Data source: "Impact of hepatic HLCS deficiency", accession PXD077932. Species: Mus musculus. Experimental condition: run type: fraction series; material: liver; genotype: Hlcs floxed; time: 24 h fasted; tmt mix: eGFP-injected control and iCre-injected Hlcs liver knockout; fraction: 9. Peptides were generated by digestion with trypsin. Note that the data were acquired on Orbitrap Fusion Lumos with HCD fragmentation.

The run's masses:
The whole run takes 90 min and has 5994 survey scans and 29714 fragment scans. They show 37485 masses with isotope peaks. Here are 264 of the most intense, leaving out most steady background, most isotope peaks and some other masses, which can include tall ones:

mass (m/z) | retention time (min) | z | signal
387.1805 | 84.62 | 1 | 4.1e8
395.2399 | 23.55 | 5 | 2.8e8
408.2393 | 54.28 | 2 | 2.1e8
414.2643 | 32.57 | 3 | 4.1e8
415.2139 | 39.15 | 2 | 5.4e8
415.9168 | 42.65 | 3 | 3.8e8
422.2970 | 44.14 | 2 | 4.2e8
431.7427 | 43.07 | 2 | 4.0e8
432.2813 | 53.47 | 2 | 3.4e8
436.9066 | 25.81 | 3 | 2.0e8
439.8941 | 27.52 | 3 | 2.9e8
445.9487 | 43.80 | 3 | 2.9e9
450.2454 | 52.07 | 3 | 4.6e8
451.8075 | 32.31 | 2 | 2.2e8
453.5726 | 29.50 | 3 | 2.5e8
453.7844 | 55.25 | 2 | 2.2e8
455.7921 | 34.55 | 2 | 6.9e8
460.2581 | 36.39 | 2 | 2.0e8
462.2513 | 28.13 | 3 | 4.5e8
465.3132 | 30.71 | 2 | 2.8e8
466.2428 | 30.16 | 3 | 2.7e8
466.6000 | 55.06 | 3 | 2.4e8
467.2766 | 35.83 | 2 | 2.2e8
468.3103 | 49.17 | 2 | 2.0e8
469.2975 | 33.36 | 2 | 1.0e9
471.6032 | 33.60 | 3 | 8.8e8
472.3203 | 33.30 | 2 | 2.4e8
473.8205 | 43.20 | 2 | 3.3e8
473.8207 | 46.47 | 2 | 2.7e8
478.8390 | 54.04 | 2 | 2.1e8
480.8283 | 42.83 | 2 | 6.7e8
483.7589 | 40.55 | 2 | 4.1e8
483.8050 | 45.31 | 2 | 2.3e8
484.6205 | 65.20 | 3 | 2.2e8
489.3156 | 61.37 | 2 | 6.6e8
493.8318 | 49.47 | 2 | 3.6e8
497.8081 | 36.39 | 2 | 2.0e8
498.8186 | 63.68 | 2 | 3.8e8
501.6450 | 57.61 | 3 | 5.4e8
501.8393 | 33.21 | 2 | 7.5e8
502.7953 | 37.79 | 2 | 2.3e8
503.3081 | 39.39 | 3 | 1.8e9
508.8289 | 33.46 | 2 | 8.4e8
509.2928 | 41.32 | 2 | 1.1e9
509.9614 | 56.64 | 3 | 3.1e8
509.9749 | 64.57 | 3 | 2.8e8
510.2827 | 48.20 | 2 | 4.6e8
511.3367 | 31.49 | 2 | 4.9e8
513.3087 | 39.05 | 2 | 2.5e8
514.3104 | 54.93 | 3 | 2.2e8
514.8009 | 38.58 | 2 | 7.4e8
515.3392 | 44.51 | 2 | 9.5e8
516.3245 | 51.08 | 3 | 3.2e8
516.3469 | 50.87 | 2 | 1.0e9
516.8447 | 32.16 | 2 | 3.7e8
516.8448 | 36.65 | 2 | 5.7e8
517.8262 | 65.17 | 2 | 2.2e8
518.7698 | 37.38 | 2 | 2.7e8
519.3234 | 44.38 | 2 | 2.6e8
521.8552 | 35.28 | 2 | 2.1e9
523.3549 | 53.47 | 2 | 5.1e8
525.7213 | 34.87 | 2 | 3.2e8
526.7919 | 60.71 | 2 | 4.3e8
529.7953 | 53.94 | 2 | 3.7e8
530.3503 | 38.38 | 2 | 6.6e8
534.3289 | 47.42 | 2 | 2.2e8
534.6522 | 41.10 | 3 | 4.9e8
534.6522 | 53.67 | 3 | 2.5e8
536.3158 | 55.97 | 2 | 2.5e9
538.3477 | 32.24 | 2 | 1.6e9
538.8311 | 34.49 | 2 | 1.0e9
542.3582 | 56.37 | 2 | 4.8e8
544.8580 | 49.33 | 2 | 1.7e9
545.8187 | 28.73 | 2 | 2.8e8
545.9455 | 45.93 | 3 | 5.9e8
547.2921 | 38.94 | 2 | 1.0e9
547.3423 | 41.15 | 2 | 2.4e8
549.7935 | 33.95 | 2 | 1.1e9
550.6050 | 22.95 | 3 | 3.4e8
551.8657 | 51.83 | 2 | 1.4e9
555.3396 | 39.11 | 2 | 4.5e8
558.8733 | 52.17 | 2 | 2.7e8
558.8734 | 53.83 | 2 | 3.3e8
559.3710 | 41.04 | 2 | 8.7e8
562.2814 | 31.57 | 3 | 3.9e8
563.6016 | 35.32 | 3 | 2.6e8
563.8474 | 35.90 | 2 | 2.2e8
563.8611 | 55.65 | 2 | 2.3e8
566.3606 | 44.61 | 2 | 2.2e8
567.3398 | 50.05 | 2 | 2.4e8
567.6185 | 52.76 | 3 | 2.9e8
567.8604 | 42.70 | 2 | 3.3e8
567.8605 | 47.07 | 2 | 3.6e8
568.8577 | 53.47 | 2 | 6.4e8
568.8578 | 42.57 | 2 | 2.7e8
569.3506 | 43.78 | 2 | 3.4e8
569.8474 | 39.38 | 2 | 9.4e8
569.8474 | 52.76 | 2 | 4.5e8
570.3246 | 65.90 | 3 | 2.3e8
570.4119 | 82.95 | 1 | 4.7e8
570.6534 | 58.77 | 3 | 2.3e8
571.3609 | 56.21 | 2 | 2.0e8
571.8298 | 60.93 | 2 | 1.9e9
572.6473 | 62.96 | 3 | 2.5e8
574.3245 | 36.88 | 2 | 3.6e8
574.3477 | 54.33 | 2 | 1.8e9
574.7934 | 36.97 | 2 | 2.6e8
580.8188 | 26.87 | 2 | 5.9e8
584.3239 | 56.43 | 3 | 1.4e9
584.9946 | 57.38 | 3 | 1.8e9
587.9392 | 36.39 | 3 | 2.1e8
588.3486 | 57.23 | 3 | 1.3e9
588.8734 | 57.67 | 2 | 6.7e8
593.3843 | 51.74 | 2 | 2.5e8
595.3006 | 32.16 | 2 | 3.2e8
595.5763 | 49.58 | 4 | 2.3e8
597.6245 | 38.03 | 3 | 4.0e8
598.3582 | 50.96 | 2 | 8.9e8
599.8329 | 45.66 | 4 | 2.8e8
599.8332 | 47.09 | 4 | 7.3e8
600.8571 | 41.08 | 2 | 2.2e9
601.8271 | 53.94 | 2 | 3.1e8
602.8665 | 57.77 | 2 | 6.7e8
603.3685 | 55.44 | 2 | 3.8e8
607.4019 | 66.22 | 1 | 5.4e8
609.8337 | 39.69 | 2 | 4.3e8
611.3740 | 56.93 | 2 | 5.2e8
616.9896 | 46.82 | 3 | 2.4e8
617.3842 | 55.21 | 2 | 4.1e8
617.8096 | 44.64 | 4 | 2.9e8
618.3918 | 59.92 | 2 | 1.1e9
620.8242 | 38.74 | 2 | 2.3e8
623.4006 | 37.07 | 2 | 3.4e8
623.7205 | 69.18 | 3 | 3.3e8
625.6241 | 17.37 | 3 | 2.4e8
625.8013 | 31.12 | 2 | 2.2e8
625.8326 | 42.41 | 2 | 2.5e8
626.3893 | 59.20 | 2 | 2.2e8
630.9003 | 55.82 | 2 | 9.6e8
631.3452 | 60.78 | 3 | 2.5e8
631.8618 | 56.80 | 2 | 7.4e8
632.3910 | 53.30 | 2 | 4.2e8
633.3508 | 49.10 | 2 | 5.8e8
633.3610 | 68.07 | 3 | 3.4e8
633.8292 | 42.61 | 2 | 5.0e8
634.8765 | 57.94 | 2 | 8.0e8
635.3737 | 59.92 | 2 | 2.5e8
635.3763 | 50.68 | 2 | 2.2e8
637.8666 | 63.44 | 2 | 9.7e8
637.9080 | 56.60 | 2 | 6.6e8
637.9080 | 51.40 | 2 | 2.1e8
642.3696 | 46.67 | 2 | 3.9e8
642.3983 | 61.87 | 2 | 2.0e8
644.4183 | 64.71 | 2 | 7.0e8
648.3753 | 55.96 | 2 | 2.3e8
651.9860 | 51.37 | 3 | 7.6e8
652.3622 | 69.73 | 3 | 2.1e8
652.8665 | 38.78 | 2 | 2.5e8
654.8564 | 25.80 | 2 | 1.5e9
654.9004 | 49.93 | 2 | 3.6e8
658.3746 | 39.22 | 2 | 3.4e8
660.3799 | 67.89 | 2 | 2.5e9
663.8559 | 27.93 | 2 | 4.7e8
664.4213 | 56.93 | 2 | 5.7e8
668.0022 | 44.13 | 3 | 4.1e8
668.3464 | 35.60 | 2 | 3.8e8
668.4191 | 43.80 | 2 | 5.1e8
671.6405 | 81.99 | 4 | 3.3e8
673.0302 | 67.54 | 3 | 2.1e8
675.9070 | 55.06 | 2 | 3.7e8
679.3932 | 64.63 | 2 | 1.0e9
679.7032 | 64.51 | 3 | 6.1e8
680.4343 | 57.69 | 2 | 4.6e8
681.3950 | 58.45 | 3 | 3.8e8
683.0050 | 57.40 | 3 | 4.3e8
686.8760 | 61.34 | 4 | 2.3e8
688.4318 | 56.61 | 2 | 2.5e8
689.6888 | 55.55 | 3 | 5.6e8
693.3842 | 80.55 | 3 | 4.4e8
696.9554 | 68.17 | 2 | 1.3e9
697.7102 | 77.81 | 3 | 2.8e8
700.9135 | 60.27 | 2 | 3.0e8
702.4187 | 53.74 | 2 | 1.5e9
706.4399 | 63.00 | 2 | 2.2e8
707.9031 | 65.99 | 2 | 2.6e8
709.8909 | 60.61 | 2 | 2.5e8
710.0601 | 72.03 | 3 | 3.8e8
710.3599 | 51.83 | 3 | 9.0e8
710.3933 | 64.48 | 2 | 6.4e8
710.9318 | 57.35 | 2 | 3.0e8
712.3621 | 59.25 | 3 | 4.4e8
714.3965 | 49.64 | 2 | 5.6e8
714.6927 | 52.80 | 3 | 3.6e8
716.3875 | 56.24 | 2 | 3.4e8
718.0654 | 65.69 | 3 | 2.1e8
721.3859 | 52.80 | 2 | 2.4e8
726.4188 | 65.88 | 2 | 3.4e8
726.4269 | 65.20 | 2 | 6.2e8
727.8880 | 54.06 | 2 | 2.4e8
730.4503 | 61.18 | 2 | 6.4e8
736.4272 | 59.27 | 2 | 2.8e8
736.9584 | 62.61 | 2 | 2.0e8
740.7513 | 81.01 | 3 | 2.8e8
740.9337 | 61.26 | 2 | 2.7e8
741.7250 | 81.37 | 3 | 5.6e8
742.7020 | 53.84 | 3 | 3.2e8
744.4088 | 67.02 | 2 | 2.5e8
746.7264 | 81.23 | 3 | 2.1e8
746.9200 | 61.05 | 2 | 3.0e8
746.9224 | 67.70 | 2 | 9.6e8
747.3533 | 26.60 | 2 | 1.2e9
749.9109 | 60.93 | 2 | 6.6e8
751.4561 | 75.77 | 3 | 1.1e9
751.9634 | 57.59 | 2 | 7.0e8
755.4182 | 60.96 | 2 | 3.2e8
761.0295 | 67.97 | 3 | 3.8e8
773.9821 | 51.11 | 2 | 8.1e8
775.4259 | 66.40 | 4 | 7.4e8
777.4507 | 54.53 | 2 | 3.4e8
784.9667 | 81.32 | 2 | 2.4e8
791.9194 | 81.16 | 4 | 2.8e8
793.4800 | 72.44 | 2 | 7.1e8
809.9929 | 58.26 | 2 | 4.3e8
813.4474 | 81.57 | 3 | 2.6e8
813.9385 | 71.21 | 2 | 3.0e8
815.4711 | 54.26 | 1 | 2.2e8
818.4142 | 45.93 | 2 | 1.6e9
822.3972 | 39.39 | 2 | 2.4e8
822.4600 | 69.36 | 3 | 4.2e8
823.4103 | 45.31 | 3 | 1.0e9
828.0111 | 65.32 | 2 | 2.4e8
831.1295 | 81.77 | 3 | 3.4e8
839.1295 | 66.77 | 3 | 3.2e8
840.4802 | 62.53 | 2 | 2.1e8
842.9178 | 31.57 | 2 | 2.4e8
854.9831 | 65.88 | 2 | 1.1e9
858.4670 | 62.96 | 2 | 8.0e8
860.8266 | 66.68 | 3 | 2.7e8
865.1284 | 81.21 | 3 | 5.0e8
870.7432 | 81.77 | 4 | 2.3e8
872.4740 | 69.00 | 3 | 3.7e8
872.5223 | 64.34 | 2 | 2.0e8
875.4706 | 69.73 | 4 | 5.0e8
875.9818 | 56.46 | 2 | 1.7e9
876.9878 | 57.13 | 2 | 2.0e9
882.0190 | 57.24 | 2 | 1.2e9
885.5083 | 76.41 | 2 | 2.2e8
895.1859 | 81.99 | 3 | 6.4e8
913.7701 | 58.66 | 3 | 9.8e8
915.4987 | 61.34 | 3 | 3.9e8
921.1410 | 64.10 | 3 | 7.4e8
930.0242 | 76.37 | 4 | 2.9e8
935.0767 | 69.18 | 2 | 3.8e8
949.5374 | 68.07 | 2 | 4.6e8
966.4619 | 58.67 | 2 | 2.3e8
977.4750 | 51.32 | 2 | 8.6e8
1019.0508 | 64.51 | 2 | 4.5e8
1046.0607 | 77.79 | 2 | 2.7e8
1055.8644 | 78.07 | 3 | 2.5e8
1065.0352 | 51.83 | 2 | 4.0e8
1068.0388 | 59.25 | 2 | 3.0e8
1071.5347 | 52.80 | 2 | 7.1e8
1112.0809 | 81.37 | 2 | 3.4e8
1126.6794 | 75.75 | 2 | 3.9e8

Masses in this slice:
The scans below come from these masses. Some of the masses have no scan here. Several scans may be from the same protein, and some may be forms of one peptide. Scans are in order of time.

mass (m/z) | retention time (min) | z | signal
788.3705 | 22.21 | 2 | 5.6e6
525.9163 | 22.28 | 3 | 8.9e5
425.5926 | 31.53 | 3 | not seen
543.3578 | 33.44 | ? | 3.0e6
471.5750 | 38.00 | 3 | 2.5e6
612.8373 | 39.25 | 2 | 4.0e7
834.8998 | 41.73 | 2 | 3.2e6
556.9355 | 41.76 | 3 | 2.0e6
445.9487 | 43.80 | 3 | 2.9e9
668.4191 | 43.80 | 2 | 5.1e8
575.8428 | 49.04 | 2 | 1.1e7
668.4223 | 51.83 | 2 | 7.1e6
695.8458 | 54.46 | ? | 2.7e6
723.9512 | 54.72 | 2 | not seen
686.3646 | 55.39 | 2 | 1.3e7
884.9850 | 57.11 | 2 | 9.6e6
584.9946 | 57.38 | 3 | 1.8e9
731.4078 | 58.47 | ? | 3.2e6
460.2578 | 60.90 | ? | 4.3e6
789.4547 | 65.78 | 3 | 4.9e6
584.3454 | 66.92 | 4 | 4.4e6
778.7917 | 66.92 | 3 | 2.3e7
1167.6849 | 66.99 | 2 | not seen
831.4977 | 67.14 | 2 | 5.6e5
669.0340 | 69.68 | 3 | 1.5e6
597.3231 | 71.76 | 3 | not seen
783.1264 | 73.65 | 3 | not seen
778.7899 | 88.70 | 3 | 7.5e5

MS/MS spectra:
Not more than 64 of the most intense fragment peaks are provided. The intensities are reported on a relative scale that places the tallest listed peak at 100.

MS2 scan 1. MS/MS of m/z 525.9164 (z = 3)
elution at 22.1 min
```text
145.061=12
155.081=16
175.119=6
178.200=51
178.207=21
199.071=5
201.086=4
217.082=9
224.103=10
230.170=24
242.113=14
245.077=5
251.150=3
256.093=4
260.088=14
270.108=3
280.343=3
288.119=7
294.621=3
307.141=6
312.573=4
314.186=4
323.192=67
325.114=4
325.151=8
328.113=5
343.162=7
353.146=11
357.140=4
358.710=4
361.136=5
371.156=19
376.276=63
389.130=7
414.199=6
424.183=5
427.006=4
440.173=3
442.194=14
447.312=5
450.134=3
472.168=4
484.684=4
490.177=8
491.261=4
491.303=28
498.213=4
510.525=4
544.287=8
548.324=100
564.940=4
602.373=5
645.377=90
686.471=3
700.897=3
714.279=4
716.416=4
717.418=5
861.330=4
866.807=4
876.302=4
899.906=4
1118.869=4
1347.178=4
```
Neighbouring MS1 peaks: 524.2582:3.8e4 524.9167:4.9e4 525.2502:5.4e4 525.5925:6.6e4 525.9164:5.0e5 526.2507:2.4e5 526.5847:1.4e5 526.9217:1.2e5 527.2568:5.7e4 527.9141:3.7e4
Identified fragments: y1 376.276; y2 491.303; y3 548.324; y4 645.377; y4++ 323.192; y5 716.416; y5++ 358.710; b2 145.061; b3 260.088; b4 389.130; b5 490.177; y4-H2O++ 314.186; b5-H2O 472.168; a4 361.136; internal-PG 155.081; internal-SE-H2O 199.071; internal-EA 201.086; internal-SE 217.082; internal-PGS-H2O 224.103; internal-PGS 242.113; internal-DE 245.077; internal-PGD 270.108; internal-SEA 288.119; internal-TPGS 343.162; internal-PGSE 371.156; internal-PGSEA 442.194; whole tag 230.170
First choice: SGDETPGSEAPGDK(tmt) - 0.99

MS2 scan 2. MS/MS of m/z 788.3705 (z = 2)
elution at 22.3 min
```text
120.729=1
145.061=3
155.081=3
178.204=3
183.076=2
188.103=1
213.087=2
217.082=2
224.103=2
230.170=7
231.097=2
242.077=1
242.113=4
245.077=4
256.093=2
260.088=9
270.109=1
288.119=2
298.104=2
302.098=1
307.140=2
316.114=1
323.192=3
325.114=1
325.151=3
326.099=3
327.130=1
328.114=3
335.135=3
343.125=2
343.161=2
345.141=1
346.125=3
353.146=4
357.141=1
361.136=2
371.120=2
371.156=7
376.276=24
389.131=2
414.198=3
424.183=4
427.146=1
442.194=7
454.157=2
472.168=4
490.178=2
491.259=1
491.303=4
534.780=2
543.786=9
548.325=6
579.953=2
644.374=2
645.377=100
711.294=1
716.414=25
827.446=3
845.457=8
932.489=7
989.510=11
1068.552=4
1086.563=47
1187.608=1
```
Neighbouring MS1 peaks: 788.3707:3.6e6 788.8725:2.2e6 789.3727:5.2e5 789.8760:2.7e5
Same neutral mass as scan 1, at another charge and at about the same time. Recurring here: scan 1's b3, b4, b5, y1, y2, y3, y4 and y5.
Identified fragments: y1 376.276; y2 491.303; y3 548.325; y4 645.377; y5 716.414; y6 845.457; y7 932.489; y8 989.510; y9 1086.563; y9++ 543.786; y10 1187.608; b2 145.061; b3 260.088; b4 389.131; b5 490.178; y6-H2O 827.446; y9-H2O 1068.552; y9-H2O++ 534.780; b3-H2O 242.077; b4-H2O 371.120; b5-H2O 472.168; a4 361.136; internal-PG 155.081; internal-ET-H2O 213.087; internal-SE 217.082; internal-PGS-H2O 224.103; internal-ET 231.097; internal-PGS 242.113; internal-DE 245.077; internal-PGD 270.109; internal-SEA 288.119; internal-GDE 302.098; internal-DET-H2O 328.114; internal-TPGS 343.161; internal-GSEA 345.141; internal-DET 346.125; internal-PGSE 371.156; internal-PGSEA 442.194; whole tag 230.170
First choice: SGDETPGSEAPGDK(tmt) - 0.99

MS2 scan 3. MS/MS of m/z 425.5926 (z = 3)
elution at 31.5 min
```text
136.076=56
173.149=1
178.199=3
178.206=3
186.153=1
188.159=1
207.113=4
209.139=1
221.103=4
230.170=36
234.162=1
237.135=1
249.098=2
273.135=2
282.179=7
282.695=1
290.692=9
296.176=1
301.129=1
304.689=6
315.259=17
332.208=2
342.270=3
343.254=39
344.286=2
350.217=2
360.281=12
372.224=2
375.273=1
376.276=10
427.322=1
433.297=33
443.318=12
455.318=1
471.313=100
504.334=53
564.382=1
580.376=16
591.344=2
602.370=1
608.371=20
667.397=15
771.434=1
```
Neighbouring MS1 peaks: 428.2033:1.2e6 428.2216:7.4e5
Identified fragments: y1 376.276; y2 433.297; y3 504.334; y4 667.397; b1 343.254; b2 471.313; b3 608.371; b3++ 304.689; b4 771.434; b3-NH3 591.344; b3-NH3++ 296.176; a1 315.259; a2 443.318; a3 580.376; internal-HY-CO 273.135; internal-HY 301.129; imm(Y) 136.076; whole tag 230.170
First choice: (tmt)-IQHYAGK(tmt) - 0.99

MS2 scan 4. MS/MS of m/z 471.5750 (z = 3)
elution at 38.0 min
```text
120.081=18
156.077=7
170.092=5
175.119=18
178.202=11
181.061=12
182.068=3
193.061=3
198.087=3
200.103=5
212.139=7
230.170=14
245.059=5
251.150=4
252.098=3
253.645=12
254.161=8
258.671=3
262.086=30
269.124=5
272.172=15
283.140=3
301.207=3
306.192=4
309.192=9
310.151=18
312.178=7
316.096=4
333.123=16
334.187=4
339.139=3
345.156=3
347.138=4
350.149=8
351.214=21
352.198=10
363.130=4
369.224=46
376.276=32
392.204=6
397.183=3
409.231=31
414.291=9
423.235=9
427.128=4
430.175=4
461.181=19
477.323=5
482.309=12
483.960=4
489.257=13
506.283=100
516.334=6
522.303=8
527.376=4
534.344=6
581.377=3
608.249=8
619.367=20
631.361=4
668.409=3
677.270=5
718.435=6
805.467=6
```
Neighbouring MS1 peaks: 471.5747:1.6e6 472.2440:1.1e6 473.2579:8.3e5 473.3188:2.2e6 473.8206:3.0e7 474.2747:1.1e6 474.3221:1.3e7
Identified fragments: y1 156.077; y2 312.178; y3 409.231; y4 506.283; y4++ 253.645; y5 619.367; y6 718.435; y7 805.467; b2 262.086; b3 333.123; b4 461.181; b5 608.249; y3-NH3 392.204; y4-NH3 489.257; b2-CH4SO 198.087; b2-NH3 245.059; b3-CH4SO 269.124; b3-NH3 316.096; b4-CH4SO 397.183; b6-H2O 677.270; internal-AQ 200.103; internal-PR 254.161; internal-M(ox)AQ 347.138; internal-PPR 351.214; imm(F) 120.081
First choice: NM(ox)AQFSVLPPRH - 0.99

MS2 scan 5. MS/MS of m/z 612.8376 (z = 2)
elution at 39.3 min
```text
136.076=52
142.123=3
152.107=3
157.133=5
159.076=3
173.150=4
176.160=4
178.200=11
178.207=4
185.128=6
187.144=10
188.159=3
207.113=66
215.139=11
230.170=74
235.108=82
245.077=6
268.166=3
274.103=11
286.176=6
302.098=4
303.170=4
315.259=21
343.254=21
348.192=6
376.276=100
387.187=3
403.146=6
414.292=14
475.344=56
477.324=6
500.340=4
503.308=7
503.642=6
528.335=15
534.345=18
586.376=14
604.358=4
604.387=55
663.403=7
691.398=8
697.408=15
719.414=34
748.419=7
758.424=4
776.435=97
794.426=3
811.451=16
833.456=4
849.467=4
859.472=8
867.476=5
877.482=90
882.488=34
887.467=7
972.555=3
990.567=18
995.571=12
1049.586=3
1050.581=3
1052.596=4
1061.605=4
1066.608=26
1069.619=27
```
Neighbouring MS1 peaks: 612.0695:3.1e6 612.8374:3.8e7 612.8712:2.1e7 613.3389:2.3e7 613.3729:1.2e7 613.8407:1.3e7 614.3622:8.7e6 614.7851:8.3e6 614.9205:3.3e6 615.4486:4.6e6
Identified fragments: y1 376.276; y2 475.344; y3 604.387; y4 719.414; y5 776.435; y6 877.482; y7 990.567; y8 1061.605; b2 235.108; b3 348.192; y3-H2O 586.376; y5-H2O 758.424; y6-H2O 859.472; y7-H2O 972.555; a2 207.113; internal-AL-CO 157.133; internal-TG 159.076; internal-AL 185.128; internal-LT-CO 187.144; internal-LT 215.139; internal-DE 245.077; internal-ALT-H2O 268.166; internal-TGD 274.103; internal-ALT 286.176; internal-GDE 302.098; internal-LTGD 387.187; internal-TGDE 403.146; imm(Y) 136.076; whole tag 230.170
First choice: YALTGDEVK(tmt) - 0.99

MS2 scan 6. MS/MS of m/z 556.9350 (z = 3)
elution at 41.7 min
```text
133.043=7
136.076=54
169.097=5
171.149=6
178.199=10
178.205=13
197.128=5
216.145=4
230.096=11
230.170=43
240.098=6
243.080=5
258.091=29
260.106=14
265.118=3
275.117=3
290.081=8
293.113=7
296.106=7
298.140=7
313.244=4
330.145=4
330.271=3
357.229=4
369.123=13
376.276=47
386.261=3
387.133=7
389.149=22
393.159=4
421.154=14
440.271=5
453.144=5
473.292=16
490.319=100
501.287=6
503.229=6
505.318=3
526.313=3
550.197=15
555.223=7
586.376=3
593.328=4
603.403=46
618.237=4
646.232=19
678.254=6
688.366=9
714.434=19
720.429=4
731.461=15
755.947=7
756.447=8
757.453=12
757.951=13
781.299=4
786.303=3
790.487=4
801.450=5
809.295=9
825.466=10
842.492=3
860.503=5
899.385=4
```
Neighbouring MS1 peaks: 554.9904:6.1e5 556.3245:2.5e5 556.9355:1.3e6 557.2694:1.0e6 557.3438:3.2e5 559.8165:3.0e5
Identified fragments: y1 376.276; y2 490.319; y3 603.403; y4 731.461; y5 860.503; b2 260.106; b3 389.149; b5 646.232; b6 809.295; y2-NH3 473.292; y3-NH3 586.376; y4-NH3 714.434; y5-H2O 842.492; a5 618.237; a6 781.299; internal-PC(cam)-CO 230.096; internal-PC(cam) 258.091; internal-YE-CO 265.118; internal-C(cam)E 290.081; internal-YE 293.113; internal-C(cam)EP-H2O 369.123; internal-C(cam)EP 387.133; internal-PC(cam)Y 421.154; internal-C(cam)YE 453.144; internal-EPC(cam)Y 550.197; internal-PC(cam)YEQ 678.254; imm(C(cam)) 133.043; imm(Y) 136.076; whole tag 230.170
First choice: VC(cam)EPC(cam)YEQLNK(tmt) - 0.99

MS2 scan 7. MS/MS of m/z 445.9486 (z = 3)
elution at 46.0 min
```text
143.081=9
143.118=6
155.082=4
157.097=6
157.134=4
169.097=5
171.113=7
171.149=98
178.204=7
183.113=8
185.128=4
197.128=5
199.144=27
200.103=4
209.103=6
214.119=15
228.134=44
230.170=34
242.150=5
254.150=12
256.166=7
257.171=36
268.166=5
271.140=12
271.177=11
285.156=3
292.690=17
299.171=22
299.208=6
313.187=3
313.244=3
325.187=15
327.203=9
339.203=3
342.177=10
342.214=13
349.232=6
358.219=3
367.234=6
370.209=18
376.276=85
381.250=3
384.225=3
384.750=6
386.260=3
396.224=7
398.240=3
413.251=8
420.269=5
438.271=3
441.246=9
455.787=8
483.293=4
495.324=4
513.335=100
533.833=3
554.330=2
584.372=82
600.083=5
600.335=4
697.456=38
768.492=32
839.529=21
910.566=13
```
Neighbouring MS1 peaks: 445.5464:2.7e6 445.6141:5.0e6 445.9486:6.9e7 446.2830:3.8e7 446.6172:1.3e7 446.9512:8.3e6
Identified fragments: y1 376.276; y2 513.335; y2++ 257.171; y3 584.372; y3++ 292.690; y4 697.456; y4++ 349.232; y5 768.492; y5++ 384.750; y6 839.529; y6++ 420.269; y7 910.566; y7++ 455.787; y9++ 533.833; b2 199.144; b4 327.203; y2-H2O 495.324; a2 171.149; a4 299.208; internal-AA 143.081; internal-VA-CO 143.118; internal-GV 157.097; internal-AL-CO 157.134; internal-VA 171.113; internal-AL 185.128; internal-AH 209.103; internal-AAA 214.119; internal-VAG 228.134; internal-VAA 242.150; internal-AAL 256.166; internal-AGVA 299.171; internal-VAAA 313.187; whole tag 230.170
First choice: VVAGVAAALAHK(tmt) - 0.99

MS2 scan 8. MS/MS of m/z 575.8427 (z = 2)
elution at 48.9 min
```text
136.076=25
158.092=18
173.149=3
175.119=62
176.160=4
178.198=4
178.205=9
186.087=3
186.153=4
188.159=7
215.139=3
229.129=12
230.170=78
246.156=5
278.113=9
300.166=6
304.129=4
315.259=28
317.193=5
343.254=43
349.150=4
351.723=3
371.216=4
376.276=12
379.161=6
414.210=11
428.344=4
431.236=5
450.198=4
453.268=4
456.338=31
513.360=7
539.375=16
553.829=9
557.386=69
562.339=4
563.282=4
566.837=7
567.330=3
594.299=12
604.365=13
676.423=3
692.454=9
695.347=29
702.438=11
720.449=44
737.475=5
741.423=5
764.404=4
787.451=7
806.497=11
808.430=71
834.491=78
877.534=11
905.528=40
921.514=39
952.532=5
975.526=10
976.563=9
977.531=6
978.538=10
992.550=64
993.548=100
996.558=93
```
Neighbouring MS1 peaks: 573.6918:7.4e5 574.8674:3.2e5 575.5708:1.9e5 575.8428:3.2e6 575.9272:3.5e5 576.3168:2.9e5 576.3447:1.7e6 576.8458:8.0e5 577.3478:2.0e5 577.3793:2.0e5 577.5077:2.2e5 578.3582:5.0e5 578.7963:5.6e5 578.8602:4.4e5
Identified fragments: y1 175.119; y2 246.156; y3 317.193; y4 431.236; y5 594.299; y6 695.347; y7 808.430; b1 343.254; b2 456.338; b3 557.386; b4 720.449; b5 834.491; b6 905.528; b7 976.563; y1-NH3 158.092; y2-NH3 229.129; y3-NH3 300.166; y4-NH3 414.210; b3-H2O 539.375; b4-H2O 702.438; a1 315.259; a2 428.344; a4 692.454; a5 806.497; a6 877.534; parent-H2O++ 566.837; parent-NH3++ 567.330; internal-NA 186.087; internal-LT 215.139; internal-YN 278.113; internal-YNA 349.150; internal-TYN 379.161; internal-TYNA 450.198; imm(Y) 136.076; whole tag 230.170
First choice: (tmt)-LLTYNAAR - 0.99

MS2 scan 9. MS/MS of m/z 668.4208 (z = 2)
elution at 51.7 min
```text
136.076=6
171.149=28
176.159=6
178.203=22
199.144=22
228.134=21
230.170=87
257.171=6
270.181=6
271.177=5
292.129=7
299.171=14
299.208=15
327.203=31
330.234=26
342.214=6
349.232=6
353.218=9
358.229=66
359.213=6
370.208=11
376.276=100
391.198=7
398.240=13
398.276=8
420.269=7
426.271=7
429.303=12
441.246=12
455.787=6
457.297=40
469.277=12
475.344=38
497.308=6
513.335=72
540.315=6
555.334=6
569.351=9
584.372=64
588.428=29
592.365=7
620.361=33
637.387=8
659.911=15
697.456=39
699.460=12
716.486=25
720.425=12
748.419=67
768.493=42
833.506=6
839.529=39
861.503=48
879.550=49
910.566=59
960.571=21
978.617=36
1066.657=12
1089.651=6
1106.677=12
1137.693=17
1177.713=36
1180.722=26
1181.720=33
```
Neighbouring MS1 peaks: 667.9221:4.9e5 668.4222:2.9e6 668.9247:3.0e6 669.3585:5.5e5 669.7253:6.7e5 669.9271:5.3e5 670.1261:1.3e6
The same neutral mass as scan 7, at another charge, but 6 min later. Recurring here: scan 7's y2, y3, y4, y5, y6, y6++, y7 and y7++.
Identified fragments: y1 376.276; y2 513.335; y3 584.372; y4 697.456; y5 768.493; y6 839.529; y6++ 420.269; y7 910.566; y7++ 455.787; y9 1066.657; y10 1137.693; y10++ 569.351; b2 199.144; b3 270.181; b4 327.203; b5 426.271; b6 497.308; b11 960.571; a2 171.149; a4 299.208; a5 398.276; parent-NH3++ 659.911; internal-VAG 228.134; internal-AGVA 299.171; whole tag 230.170
First choice: VVAGVAAALAHK(tmt) - 0.99

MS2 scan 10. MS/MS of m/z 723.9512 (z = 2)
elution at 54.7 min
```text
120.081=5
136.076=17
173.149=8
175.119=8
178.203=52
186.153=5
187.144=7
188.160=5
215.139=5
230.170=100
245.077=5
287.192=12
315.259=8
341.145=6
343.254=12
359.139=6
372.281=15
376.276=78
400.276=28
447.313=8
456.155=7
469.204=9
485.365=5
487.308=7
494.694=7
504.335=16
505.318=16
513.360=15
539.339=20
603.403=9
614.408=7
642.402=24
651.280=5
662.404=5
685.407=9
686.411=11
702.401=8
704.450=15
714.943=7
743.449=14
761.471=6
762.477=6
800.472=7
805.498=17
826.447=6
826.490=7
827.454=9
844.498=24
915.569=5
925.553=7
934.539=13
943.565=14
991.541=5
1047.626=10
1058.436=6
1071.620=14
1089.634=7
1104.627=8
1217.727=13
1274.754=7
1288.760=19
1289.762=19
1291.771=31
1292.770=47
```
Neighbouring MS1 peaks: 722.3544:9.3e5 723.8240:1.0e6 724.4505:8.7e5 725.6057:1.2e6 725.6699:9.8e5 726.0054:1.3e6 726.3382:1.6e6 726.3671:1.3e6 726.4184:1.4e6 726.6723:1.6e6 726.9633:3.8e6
Identified fragments: y1 376.276; y2 504.335; y3 603.403; y4 704.450; y5 805.498; y6 934.539; y7 1047.626; b1 287.192; b2 400.276; b3 513.360; b4 642.402; b5 743.449; b6 844.498; b7 943.565; b8 1071.620; y2-NH3 487.308; b6-H2O 826.490; b7-H2O 925.553; a2 372.281; a3 485.365; a4 614.408; a7 915.569; parent-H2O++ 714.943; whole tag 230.170
First choice: (tmt)-GLLETTVQK(tmt) - 0.99

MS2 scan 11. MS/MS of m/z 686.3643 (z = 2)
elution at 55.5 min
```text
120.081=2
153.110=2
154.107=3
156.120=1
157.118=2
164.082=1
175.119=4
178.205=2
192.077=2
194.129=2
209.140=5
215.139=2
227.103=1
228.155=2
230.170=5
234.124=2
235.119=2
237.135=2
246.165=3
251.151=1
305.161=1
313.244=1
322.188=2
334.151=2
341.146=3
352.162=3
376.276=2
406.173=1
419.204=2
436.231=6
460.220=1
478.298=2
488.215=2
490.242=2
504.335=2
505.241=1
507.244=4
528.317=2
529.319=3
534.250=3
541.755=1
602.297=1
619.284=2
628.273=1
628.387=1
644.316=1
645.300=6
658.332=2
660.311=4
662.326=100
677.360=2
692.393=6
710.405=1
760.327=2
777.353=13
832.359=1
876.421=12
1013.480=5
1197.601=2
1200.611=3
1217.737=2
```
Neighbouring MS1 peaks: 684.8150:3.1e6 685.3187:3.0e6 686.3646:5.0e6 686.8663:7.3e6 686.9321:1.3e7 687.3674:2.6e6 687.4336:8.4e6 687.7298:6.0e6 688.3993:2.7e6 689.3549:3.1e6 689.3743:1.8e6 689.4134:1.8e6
Identified fragments: -
First choice: unknown

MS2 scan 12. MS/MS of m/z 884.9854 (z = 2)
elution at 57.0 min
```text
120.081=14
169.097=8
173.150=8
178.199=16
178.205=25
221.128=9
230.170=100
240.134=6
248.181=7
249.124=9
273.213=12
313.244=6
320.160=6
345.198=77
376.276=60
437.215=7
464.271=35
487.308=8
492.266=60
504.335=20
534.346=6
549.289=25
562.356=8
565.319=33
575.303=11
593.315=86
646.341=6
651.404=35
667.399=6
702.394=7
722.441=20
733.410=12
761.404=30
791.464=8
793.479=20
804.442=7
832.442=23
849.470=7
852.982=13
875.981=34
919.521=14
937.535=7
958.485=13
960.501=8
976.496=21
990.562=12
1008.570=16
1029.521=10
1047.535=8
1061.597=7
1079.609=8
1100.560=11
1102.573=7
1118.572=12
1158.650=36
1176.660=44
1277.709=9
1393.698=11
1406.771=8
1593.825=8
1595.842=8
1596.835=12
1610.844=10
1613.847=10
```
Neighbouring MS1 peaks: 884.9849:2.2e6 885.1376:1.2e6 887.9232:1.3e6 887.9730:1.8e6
Identified fragments: -
First choice: no confident match

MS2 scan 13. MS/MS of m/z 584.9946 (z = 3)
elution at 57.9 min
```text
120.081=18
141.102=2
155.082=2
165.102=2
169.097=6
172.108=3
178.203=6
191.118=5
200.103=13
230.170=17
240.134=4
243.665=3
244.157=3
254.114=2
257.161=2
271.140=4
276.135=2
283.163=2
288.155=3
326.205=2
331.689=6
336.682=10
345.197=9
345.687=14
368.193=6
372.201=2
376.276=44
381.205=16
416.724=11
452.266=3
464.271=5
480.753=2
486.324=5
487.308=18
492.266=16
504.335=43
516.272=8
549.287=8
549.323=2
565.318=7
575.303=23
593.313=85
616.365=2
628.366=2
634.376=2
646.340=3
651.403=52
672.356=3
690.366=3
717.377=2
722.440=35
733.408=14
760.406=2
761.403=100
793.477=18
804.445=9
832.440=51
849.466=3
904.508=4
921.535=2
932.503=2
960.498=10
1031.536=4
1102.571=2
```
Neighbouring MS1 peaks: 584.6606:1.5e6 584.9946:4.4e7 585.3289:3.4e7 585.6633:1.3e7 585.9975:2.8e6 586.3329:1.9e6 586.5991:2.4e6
Identified fragments: y1 376.276; y2 504.335; y3 651.403; y3++ 326.205; y4 722.440; y5 793.477; y6 921.535; b1 345.197; b2 492.266; b3 593.313; b4 690.366; b5 761.403; b6 832.440; b7 960.498; b8 1031.536; b9 1102.571; y2-H2O 486.324; y2-NH3 487.308; y2-NH3++ 244.157; y3-NH3 634.376; y6-NH3 904.508; b3-H2O 575.303; b4-H2O 672.356; a2 464.271; a3 565.318; a5 733.408; a6 804.445; a7 932.503; internal-PA-CO 141.102; internal-PA 169.097; internal-AQ-CO 172.108; internal-AQ 200.103; internal-PAA 240.134; internal-AAQ 271.140; internal-FQ 276.135; internal-PAAQ 368.193; imm(F) 120.081; whole tag 230.170
First choice: (tmt)-DFTPAAQAAFQK(tmt) - 0.99

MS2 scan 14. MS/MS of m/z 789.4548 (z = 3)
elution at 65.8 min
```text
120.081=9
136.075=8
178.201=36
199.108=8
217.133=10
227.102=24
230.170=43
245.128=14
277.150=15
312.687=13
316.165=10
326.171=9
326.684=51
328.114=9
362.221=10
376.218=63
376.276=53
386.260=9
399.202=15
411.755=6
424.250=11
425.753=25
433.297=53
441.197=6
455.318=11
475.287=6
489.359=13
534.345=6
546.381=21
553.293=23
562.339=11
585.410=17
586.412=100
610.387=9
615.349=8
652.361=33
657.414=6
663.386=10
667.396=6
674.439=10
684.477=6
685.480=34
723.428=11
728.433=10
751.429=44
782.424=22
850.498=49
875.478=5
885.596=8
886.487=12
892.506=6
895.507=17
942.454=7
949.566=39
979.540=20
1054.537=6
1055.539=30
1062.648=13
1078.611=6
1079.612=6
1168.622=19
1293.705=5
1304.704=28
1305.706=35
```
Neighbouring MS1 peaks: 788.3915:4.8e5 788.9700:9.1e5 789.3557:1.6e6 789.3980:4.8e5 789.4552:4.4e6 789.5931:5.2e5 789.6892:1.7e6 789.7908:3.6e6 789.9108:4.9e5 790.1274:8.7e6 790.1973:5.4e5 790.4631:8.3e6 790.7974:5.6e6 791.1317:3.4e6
Identified fragments: y1 376.276; y2 433.297; y3 546.381; y4 674.439; y5 892.506; y6 979.540; y7 1078.611; y9 1304.704; b2 424.250; b3 553.293; b3++ 277.150; b4 652.361; b4++ 326.684; b5 751.429; b5++ 376.218; b6 850.498; b6++ 425.753; b7 949.566; b7++ 475.287; b8 1062.648; y4-NH3 657.414; y5-NH3 875.478; internal-PE-CO 199.108; internal-PE 227.102; internal-PEV 326.171; whole tag 230.170; y7 13C 1079.612; y9 13C 1305.706
First choice: (tmt)-GHEVVVVIPEVSW(diox)QLGK(tmt) - 0.90

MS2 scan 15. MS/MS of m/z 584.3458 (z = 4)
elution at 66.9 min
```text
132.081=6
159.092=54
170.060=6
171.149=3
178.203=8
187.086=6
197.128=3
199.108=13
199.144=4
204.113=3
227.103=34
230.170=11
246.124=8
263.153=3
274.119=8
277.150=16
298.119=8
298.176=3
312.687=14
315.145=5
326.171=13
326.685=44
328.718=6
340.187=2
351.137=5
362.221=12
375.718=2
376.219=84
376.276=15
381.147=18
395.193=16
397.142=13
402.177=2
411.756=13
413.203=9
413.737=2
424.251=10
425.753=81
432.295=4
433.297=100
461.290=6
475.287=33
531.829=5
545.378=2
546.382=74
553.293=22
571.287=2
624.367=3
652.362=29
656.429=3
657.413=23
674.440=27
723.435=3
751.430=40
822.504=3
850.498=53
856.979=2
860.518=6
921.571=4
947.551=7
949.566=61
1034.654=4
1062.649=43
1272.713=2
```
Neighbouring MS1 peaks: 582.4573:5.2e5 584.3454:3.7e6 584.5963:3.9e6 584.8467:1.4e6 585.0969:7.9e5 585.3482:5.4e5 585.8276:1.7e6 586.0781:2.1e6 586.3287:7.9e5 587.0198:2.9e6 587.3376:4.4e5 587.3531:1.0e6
Compared with scan 14, the neutral mass is about 31.99 Da lighter. The peaks in common include that scan's b6++, b7, b7++, b8, y1, y2, y3 and y4. Shifted by that mass: scan 14's y5 to 860.518, y6 to 947.551, y9 to 1272.713.
Identified fragments: y1 376.276; y2 433.297; y3 546.382; y4 674.440; y5 860.518; y6 947.551; y9 1272.713; b2 424.251; b3 553.293; b3++ 277.150; b4 652.362; b4++ 326.685; b5 751.430; b5++ 376.219; b6 850.498; b6++ 425.753; b7 949.566; b7++ 475.287; b8 1062.649; b8++ 531.829; y4-H2O 656.429; y4-NH3 657.413; a4 624.367; a5 723.435; a6 822.504; a7 921.571; a8 1034.654; internal-VV-CO 171.149; internal-PE-CO 199.108; internal-VV 199.144; internal-PE 227.103; internal-SW-CO 246.124; internal-SW 274.119; internal-WQ 315.145; internal-PEV 326.171; internal-IPE 340.187; internal-SWQ 402.177; internal-PEVS 413.203; imm(W) 159.092; whole tag 230.170
First choice: (tmt)-GHEVVVVIPEVSWQLGK(tmt) - 0.99

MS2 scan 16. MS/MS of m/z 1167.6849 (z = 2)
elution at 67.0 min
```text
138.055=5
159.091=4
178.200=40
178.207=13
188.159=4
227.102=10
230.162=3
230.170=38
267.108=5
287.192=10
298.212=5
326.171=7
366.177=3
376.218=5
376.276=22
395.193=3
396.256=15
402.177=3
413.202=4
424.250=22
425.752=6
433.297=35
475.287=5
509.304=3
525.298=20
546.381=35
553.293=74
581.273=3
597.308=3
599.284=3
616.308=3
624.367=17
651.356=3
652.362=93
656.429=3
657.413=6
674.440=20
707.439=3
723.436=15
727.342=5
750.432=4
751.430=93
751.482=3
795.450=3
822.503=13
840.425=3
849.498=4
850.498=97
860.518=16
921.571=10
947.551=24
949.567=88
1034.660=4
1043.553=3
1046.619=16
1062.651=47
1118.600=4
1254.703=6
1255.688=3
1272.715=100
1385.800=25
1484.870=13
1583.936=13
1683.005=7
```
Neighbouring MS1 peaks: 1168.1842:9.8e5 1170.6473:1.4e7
The same neutral mass as scan 15, at another charge and at about the same time. Recurring here: that scan's b8, y1, y2, y3, y4, y5, y6 and y9.
Identified fragments: y1 376.276; y2 433.297; y3 546.381; y4 674.440; y5 860.518; y6 947.551; y7 1046.619; y9 1272.715; y10 1385.800; y11 1484.870; y12 1583.936; y13 1683.005; b1 287.192; b2 424.250; b3 553.293; b4 652.362; b5 751.430; b6 850.498; b7 949.567; b8 1062.651; y4-H2O 656.429; y4-NH3 657.413; y9-H2O 1254.703; y9-NH3 1255.688; a2 396.256; a3 525.298; a4 624.367; a5 723.436; a6 822.503; a7 921.571; a8 1034.660; internal-PE 227.102; internal-HE 267.108; internal-VVV 298.212; internal-PEV 326.171; internal-HEV 366.177; internal-SWQ 402.177; internal-PEVS 413.202; internal-PEVSW 599.284; internal-PEVSWQ 727.342; imm(W) 159.091; whole tag 230.170
First choice: (tmt)-GHEVVVVIPEVSWQLGK(tmt) - 0.99

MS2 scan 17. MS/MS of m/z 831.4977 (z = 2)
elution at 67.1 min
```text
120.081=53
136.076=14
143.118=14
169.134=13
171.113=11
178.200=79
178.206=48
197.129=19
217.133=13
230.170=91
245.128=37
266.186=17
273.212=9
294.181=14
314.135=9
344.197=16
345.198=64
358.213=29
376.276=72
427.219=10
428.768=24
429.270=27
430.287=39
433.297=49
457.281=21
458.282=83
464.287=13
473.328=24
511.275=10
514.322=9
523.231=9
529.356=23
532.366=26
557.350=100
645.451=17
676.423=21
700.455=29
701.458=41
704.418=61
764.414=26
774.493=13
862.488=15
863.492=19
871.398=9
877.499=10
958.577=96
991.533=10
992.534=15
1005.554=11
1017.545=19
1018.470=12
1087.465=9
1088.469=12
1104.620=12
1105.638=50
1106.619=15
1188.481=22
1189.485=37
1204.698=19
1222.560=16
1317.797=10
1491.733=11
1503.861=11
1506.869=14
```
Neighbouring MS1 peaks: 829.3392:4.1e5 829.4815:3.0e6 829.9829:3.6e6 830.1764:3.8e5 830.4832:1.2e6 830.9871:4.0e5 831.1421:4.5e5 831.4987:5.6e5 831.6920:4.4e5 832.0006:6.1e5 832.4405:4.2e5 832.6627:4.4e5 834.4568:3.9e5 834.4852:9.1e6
Identified fragments: y1 376.276; y2 433.297; y3 532.366; y4 645.451; y5 774.493; y7 958.577; y8 1105.638; y10 1317.797; b1 345.198; b2 458.282; b3 557.350; b4 704.418; b7 1017.545; a2 430.287; a3 529.356; a4 676.423; internal-FP-CO 217.133; internal-FP 245.128; internal-PSE 314.135; internal-VFP 344.197; internal-PSEI 427.219; internal-LVFP 457.281; imm(F) 120.081; whole tag 230.170
First choice: (tmt)-DLVFPSEIVGK(tmt) - 0.99

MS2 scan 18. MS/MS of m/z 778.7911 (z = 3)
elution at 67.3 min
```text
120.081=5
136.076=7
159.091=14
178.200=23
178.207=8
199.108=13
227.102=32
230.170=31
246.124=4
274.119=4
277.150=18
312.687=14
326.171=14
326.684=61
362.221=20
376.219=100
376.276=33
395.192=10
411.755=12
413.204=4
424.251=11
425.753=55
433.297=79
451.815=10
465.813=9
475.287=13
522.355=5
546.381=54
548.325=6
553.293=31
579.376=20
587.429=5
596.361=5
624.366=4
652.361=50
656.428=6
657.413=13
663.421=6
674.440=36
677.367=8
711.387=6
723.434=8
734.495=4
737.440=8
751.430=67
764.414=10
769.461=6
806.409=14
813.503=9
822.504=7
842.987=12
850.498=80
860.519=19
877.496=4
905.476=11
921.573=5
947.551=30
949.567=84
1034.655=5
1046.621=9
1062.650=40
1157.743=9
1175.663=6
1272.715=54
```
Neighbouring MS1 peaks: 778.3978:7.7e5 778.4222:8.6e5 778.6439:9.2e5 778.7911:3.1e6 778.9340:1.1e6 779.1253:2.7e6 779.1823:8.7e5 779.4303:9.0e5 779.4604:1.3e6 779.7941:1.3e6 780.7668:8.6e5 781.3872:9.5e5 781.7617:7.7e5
Same neutral mass as scan 15, at another charge and at about the same time. Shared peaks include scan 15's b8, y1, y2, y3, y4, y5, y6 and y9.
Identified fragments: y1 376.276; y2 433.297; y3 546.381; y4 674.440; y5 860.519; y6 947.551; y7 1046.621; y8 1175.663; y9 1272.715; b2 424.251; b3 553.293; b3++ 277.150; b4 652.361; b4++ 326.684; b5 751.430; b5++ 376.219; b6 850.498; b6++ 425.753; b7 949.567; b7++ 475.287; b8 1062.650; y4-H2O 656.428; y4-NH3 657.413; a4 624.366; a5 723.434; a6 822.504; a7 921.573; a8 1034.655; internal-PE-CO 199.108; internal-PE 227.102; internal-SW-CO 246.124; internal-SW 274.119; internal-PEV 326.171; internal-PEVS 413.204; imm(W) 159.091; whole tag 230.170
First choice: (tmt)-GHEVVVVIPEVSWQLGK(tmt) - 0.99

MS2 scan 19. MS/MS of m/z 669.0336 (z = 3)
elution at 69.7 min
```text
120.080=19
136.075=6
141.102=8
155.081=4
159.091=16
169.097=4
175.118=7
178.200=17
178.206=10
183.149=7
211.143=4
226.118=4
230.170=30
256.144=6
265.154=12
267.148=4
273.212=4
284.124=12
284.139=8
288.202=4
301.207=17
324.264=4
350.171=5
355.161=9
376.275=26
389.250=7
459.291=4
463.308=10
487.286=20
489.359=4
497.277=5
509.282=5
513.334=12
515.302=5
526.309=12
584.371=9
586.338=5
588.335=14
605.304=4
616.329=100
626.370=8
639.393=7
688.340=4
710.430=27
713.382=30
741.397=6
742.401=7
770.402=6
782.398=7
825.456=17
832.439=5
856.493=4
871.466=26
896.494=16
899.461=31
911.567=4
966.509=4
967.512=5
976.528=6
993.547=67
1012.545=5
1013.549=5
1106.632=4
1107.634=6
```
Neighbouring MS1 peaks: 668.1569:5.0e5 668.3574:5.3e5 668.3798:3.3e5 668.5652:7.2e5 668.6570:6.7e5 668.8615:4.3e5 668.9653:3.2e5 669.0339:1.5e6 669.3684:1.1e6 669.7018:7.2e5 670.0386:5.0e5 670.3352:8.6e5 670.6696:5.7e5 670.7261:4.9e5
Identified fragments: y1 175.118; y2 288.202; y3 389.250; y4 526.309; y5 639.393; y6 710.430; y7 825.456; y8 896.494; y9 993.547; y9++ 497.277; y10 1106.632; b1 301.207; b2 487.286; b3 616.329; b4 713.382; b5 899.461; b6 1012.545; y4-NH3 509.282; y9-NH3 976.528; a1 273.212; a2 459.291; a3 588.335; a5 871.466; internal-PA-CO 141.102; internal-PA 169.097; internal-LP-CO 183.149; internal-LP 211.143; internal-PW-CO 256.144; internal-PAD 284.124; internal-PW 284.139; internal-PADA 355.161; internal-PADALH 605.304; imm(W) 159.091; whole tag 230.170; b6 13C 1013.549; y10 13C 1107.634
First choice: (tmt)-AWEPWLPADALHTLR - 0.99

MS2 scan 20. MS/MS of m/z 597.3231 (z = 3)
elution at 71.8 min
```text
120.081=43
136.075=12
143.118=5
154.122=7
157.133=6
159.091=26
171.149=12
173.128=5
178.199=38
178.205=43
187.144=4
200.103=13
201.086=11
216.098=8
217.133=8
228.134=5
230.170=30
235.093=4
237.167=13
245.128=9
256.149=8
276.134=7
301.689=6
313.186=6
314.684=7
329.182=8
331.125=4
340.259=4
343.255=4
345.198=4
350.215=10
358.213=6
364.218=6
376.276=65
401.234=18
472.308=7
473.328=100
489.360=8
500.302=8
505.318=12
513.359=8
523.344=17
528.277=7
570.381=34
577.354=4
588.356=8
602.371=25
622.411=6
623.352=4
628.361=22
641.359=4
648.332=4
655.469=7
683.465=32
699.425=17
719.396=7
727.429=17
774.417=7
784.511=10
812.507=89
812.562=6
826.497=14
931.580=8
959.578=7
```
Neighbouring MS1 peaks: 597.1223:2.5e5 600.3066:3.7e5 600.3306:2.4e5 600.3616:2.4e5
Identified fragments: y1 376.276; y2 473.328; y2++ 237.167; y3 588.356; y4 719.396; b2 228.134; b3 329.182; b6 641.359; b6-H2O 623.352; internal-LQA 313.186; imm(W) 159.091; whole tag 230.170
First choice: INTLQAIWMMDPK(tmt) - 0.99

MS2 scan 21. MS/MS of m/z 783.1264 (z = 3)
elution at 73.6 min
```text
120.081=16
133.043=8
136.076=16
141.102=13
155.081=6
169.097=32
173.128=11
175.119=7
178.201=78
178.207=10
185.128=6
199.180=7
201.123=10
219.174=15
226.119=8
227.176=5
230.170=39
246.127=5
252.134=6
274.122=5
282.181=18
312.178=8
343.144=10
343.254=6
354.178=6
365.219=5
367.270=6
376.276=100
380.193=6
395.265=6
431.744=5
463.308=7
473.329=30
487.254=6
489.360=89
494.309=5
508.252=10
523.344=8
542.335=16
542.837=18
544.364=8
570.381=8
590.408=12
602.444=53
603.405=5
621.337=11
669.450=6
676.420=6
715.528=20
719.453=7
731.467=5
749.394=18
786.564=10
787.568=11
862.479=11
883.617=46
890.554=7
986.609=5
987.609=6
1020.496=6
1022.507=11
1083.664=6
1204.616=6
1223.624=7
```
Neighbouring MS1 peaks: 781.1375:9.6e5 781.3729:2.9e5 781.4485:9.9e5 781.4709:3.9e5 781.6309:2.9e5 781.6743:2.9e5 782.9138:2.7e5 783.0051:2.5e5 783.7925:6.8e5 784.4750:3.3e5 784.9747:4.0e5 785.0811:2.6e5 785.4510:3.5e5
Identified fragments: y1 376.276; y2 489.360; y3 602.444; y4 715.528; y5 786.564; y6 883.617; b2 185.128; b7 621.337; b8 749.394; b9 862.479; b10 1022.507; b12-H2O 1204.616; internal-AGP 226.119; internal-PGP 252.134; internal-PAL 282.181; internal-PQQ 354.178; internal-PGPQ 380.193; internal-PALL 395.265; internal-PGPQQ 508.252; imm(C(cam)) 133.043; whole tag 230.170
First choice: IAGPGPQQLC(cam)ISLEPALLLK(tmt) - 0.99

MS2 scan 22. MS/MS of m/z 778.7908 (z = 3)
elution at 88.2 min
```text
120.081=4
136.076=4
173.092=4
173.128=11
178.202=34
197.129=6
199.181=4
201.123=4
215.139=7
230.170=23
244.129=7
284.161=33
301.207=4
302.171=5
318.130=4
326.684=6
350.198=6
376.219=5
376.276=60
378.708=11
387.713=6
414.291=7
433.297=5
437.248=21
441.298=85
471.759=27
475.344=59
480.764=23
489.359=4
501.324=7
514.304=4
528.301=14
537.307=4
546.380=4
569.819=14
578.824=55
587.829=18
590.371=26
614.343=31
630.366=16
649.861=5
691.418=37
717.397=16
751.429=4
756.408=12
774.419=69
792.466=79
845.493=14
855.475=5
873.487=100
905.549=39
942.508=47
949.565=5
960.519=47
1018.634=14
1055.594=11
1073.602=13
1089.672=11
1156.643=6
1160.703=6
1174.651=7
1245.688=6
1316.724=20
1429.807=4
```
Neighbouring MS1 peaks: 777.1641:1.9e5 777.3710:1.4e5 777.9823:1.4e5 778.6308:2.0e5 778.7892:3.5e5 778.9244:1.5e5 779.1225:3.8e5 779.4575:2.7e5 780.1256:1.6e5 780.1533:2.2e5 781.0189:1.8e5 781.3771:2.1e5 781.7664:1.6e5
Same precursor as scan 18, but 21 min later. The peaks in common include that scan's b4++, b5, b5++, b7, y1, y2 and y3.
Identified fragments: y1 376.276; y2 433.297; y3 546.380; y12++ 792.466; b4++ 326.684; b5 751.429; b5++ 376.219; b7 949.565; whole tag 230.170
First choice: (tmt)-GHEVVVVIPEVSWQLGK(tmt) - 0.50

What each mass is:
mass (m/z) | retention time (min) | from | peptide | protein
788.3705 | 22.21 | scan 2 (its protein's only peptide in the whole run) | SGDETPGSEAPGDK(tmt) | Hnrnpul2 (rests on one peptide)
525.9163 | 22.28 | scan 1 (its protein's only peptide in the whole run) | SGDETPGSEAPGDK(tmt) | Hnrnpul2 (rests on one peptide)
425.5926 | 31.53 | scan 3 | (tmt)-IQHYAGK(tmt) | Myo1b
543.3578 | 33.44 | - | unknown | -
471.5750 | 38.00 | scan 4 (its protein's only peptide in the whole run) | NM(ox)AQFSVLPPRH | Mtap (rests on one peptide)
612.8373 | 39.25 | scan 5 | YALTGDEVK(tmt) | Rps4x
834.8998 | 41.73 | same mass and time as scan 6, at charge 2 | VC(cam)EPC(cam)YEQLNK(tmt) | Hgs
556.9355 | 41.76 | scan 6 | VC(cam)EPC(cam)YEQLNK(tmt) | Hgs
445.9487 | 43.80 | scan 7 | VVAGVAAALAHK(tmt) | a variant or close relative of Hbb-b1
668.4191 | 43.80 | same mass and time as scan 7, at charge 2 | VVAGVAAALAHK(tmt) | a variant or close relative of Hbb-b1
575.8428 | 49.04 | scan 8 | (tmt)-LLTYNAAR | Acadsb
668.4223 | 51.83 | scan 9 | VVAGVAAALAHK(tmt) | a variant or close relative of Hbb-b1
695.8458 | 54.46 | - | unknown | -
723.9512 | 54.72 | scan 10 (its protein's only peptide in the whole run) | (tmt)-GLLETTVQK(tmt) | Sart1 (rests on one peptide)
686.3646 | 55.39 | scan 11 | unknown | -
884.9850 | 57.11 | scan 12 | unknown | -
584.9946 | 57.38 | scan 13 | (tmt)-DFTPAAQAAFQK(tmt) | Hbb-b1 (or a close relative)
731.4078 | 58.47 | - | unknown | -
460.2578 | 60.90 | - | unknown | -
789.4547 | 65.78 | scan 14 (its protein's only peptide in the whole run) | (tmt)-GHEVVVVIPEVSW(diox)QLGK(tmt) | Ugt1a9 (rests on one peptide)
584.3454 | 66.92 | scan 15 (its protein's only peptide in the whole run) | (tmt)-GHEVVVVIPEVSWQLGK(tmt) | Ugt1a9 (rests on one peptide)
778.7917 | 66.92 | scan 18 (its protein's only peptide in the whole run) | (tmt)-GHEVVVVIPEVSWQLGK(tmt) | Ugt1a9 (rests on one peptide)
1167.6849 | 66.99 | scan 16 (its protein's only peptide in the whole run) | (tmt)-GHEVVVVIPEVSWQLGK(tmt) | Ugt1a9 (rests on one peptide)
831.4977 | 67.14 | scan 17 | (tmt)-DLVFPSEIVGK(tmt) | Rps7
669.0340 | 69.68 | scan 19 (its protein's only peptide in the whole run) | (tmt)-AWEPWLPADALHTLR | Smpd1 (rests on one peptide)
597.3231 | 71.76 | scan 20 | INTLQAIWMMDPK(tmt) | Trap1
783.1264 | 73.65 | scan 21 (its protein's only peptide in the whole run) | IAGPGPQQLC(cam)ISLEPALLLK(tmt) | Tns2 (rests on one peptide)
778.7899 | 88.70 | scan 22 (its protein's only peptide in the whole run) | (tmt)-GHEVVVVIPEVSWQLGK(tmt) (uncertain) | Ugt1a9, if the peptide is right (rests on one peptide)

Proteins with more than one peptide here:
- Scans 7, 9 and 13: 2 peptides of Hemoglobin subunit beta-1 (Hbb-b1, P02088) or of its close relatives.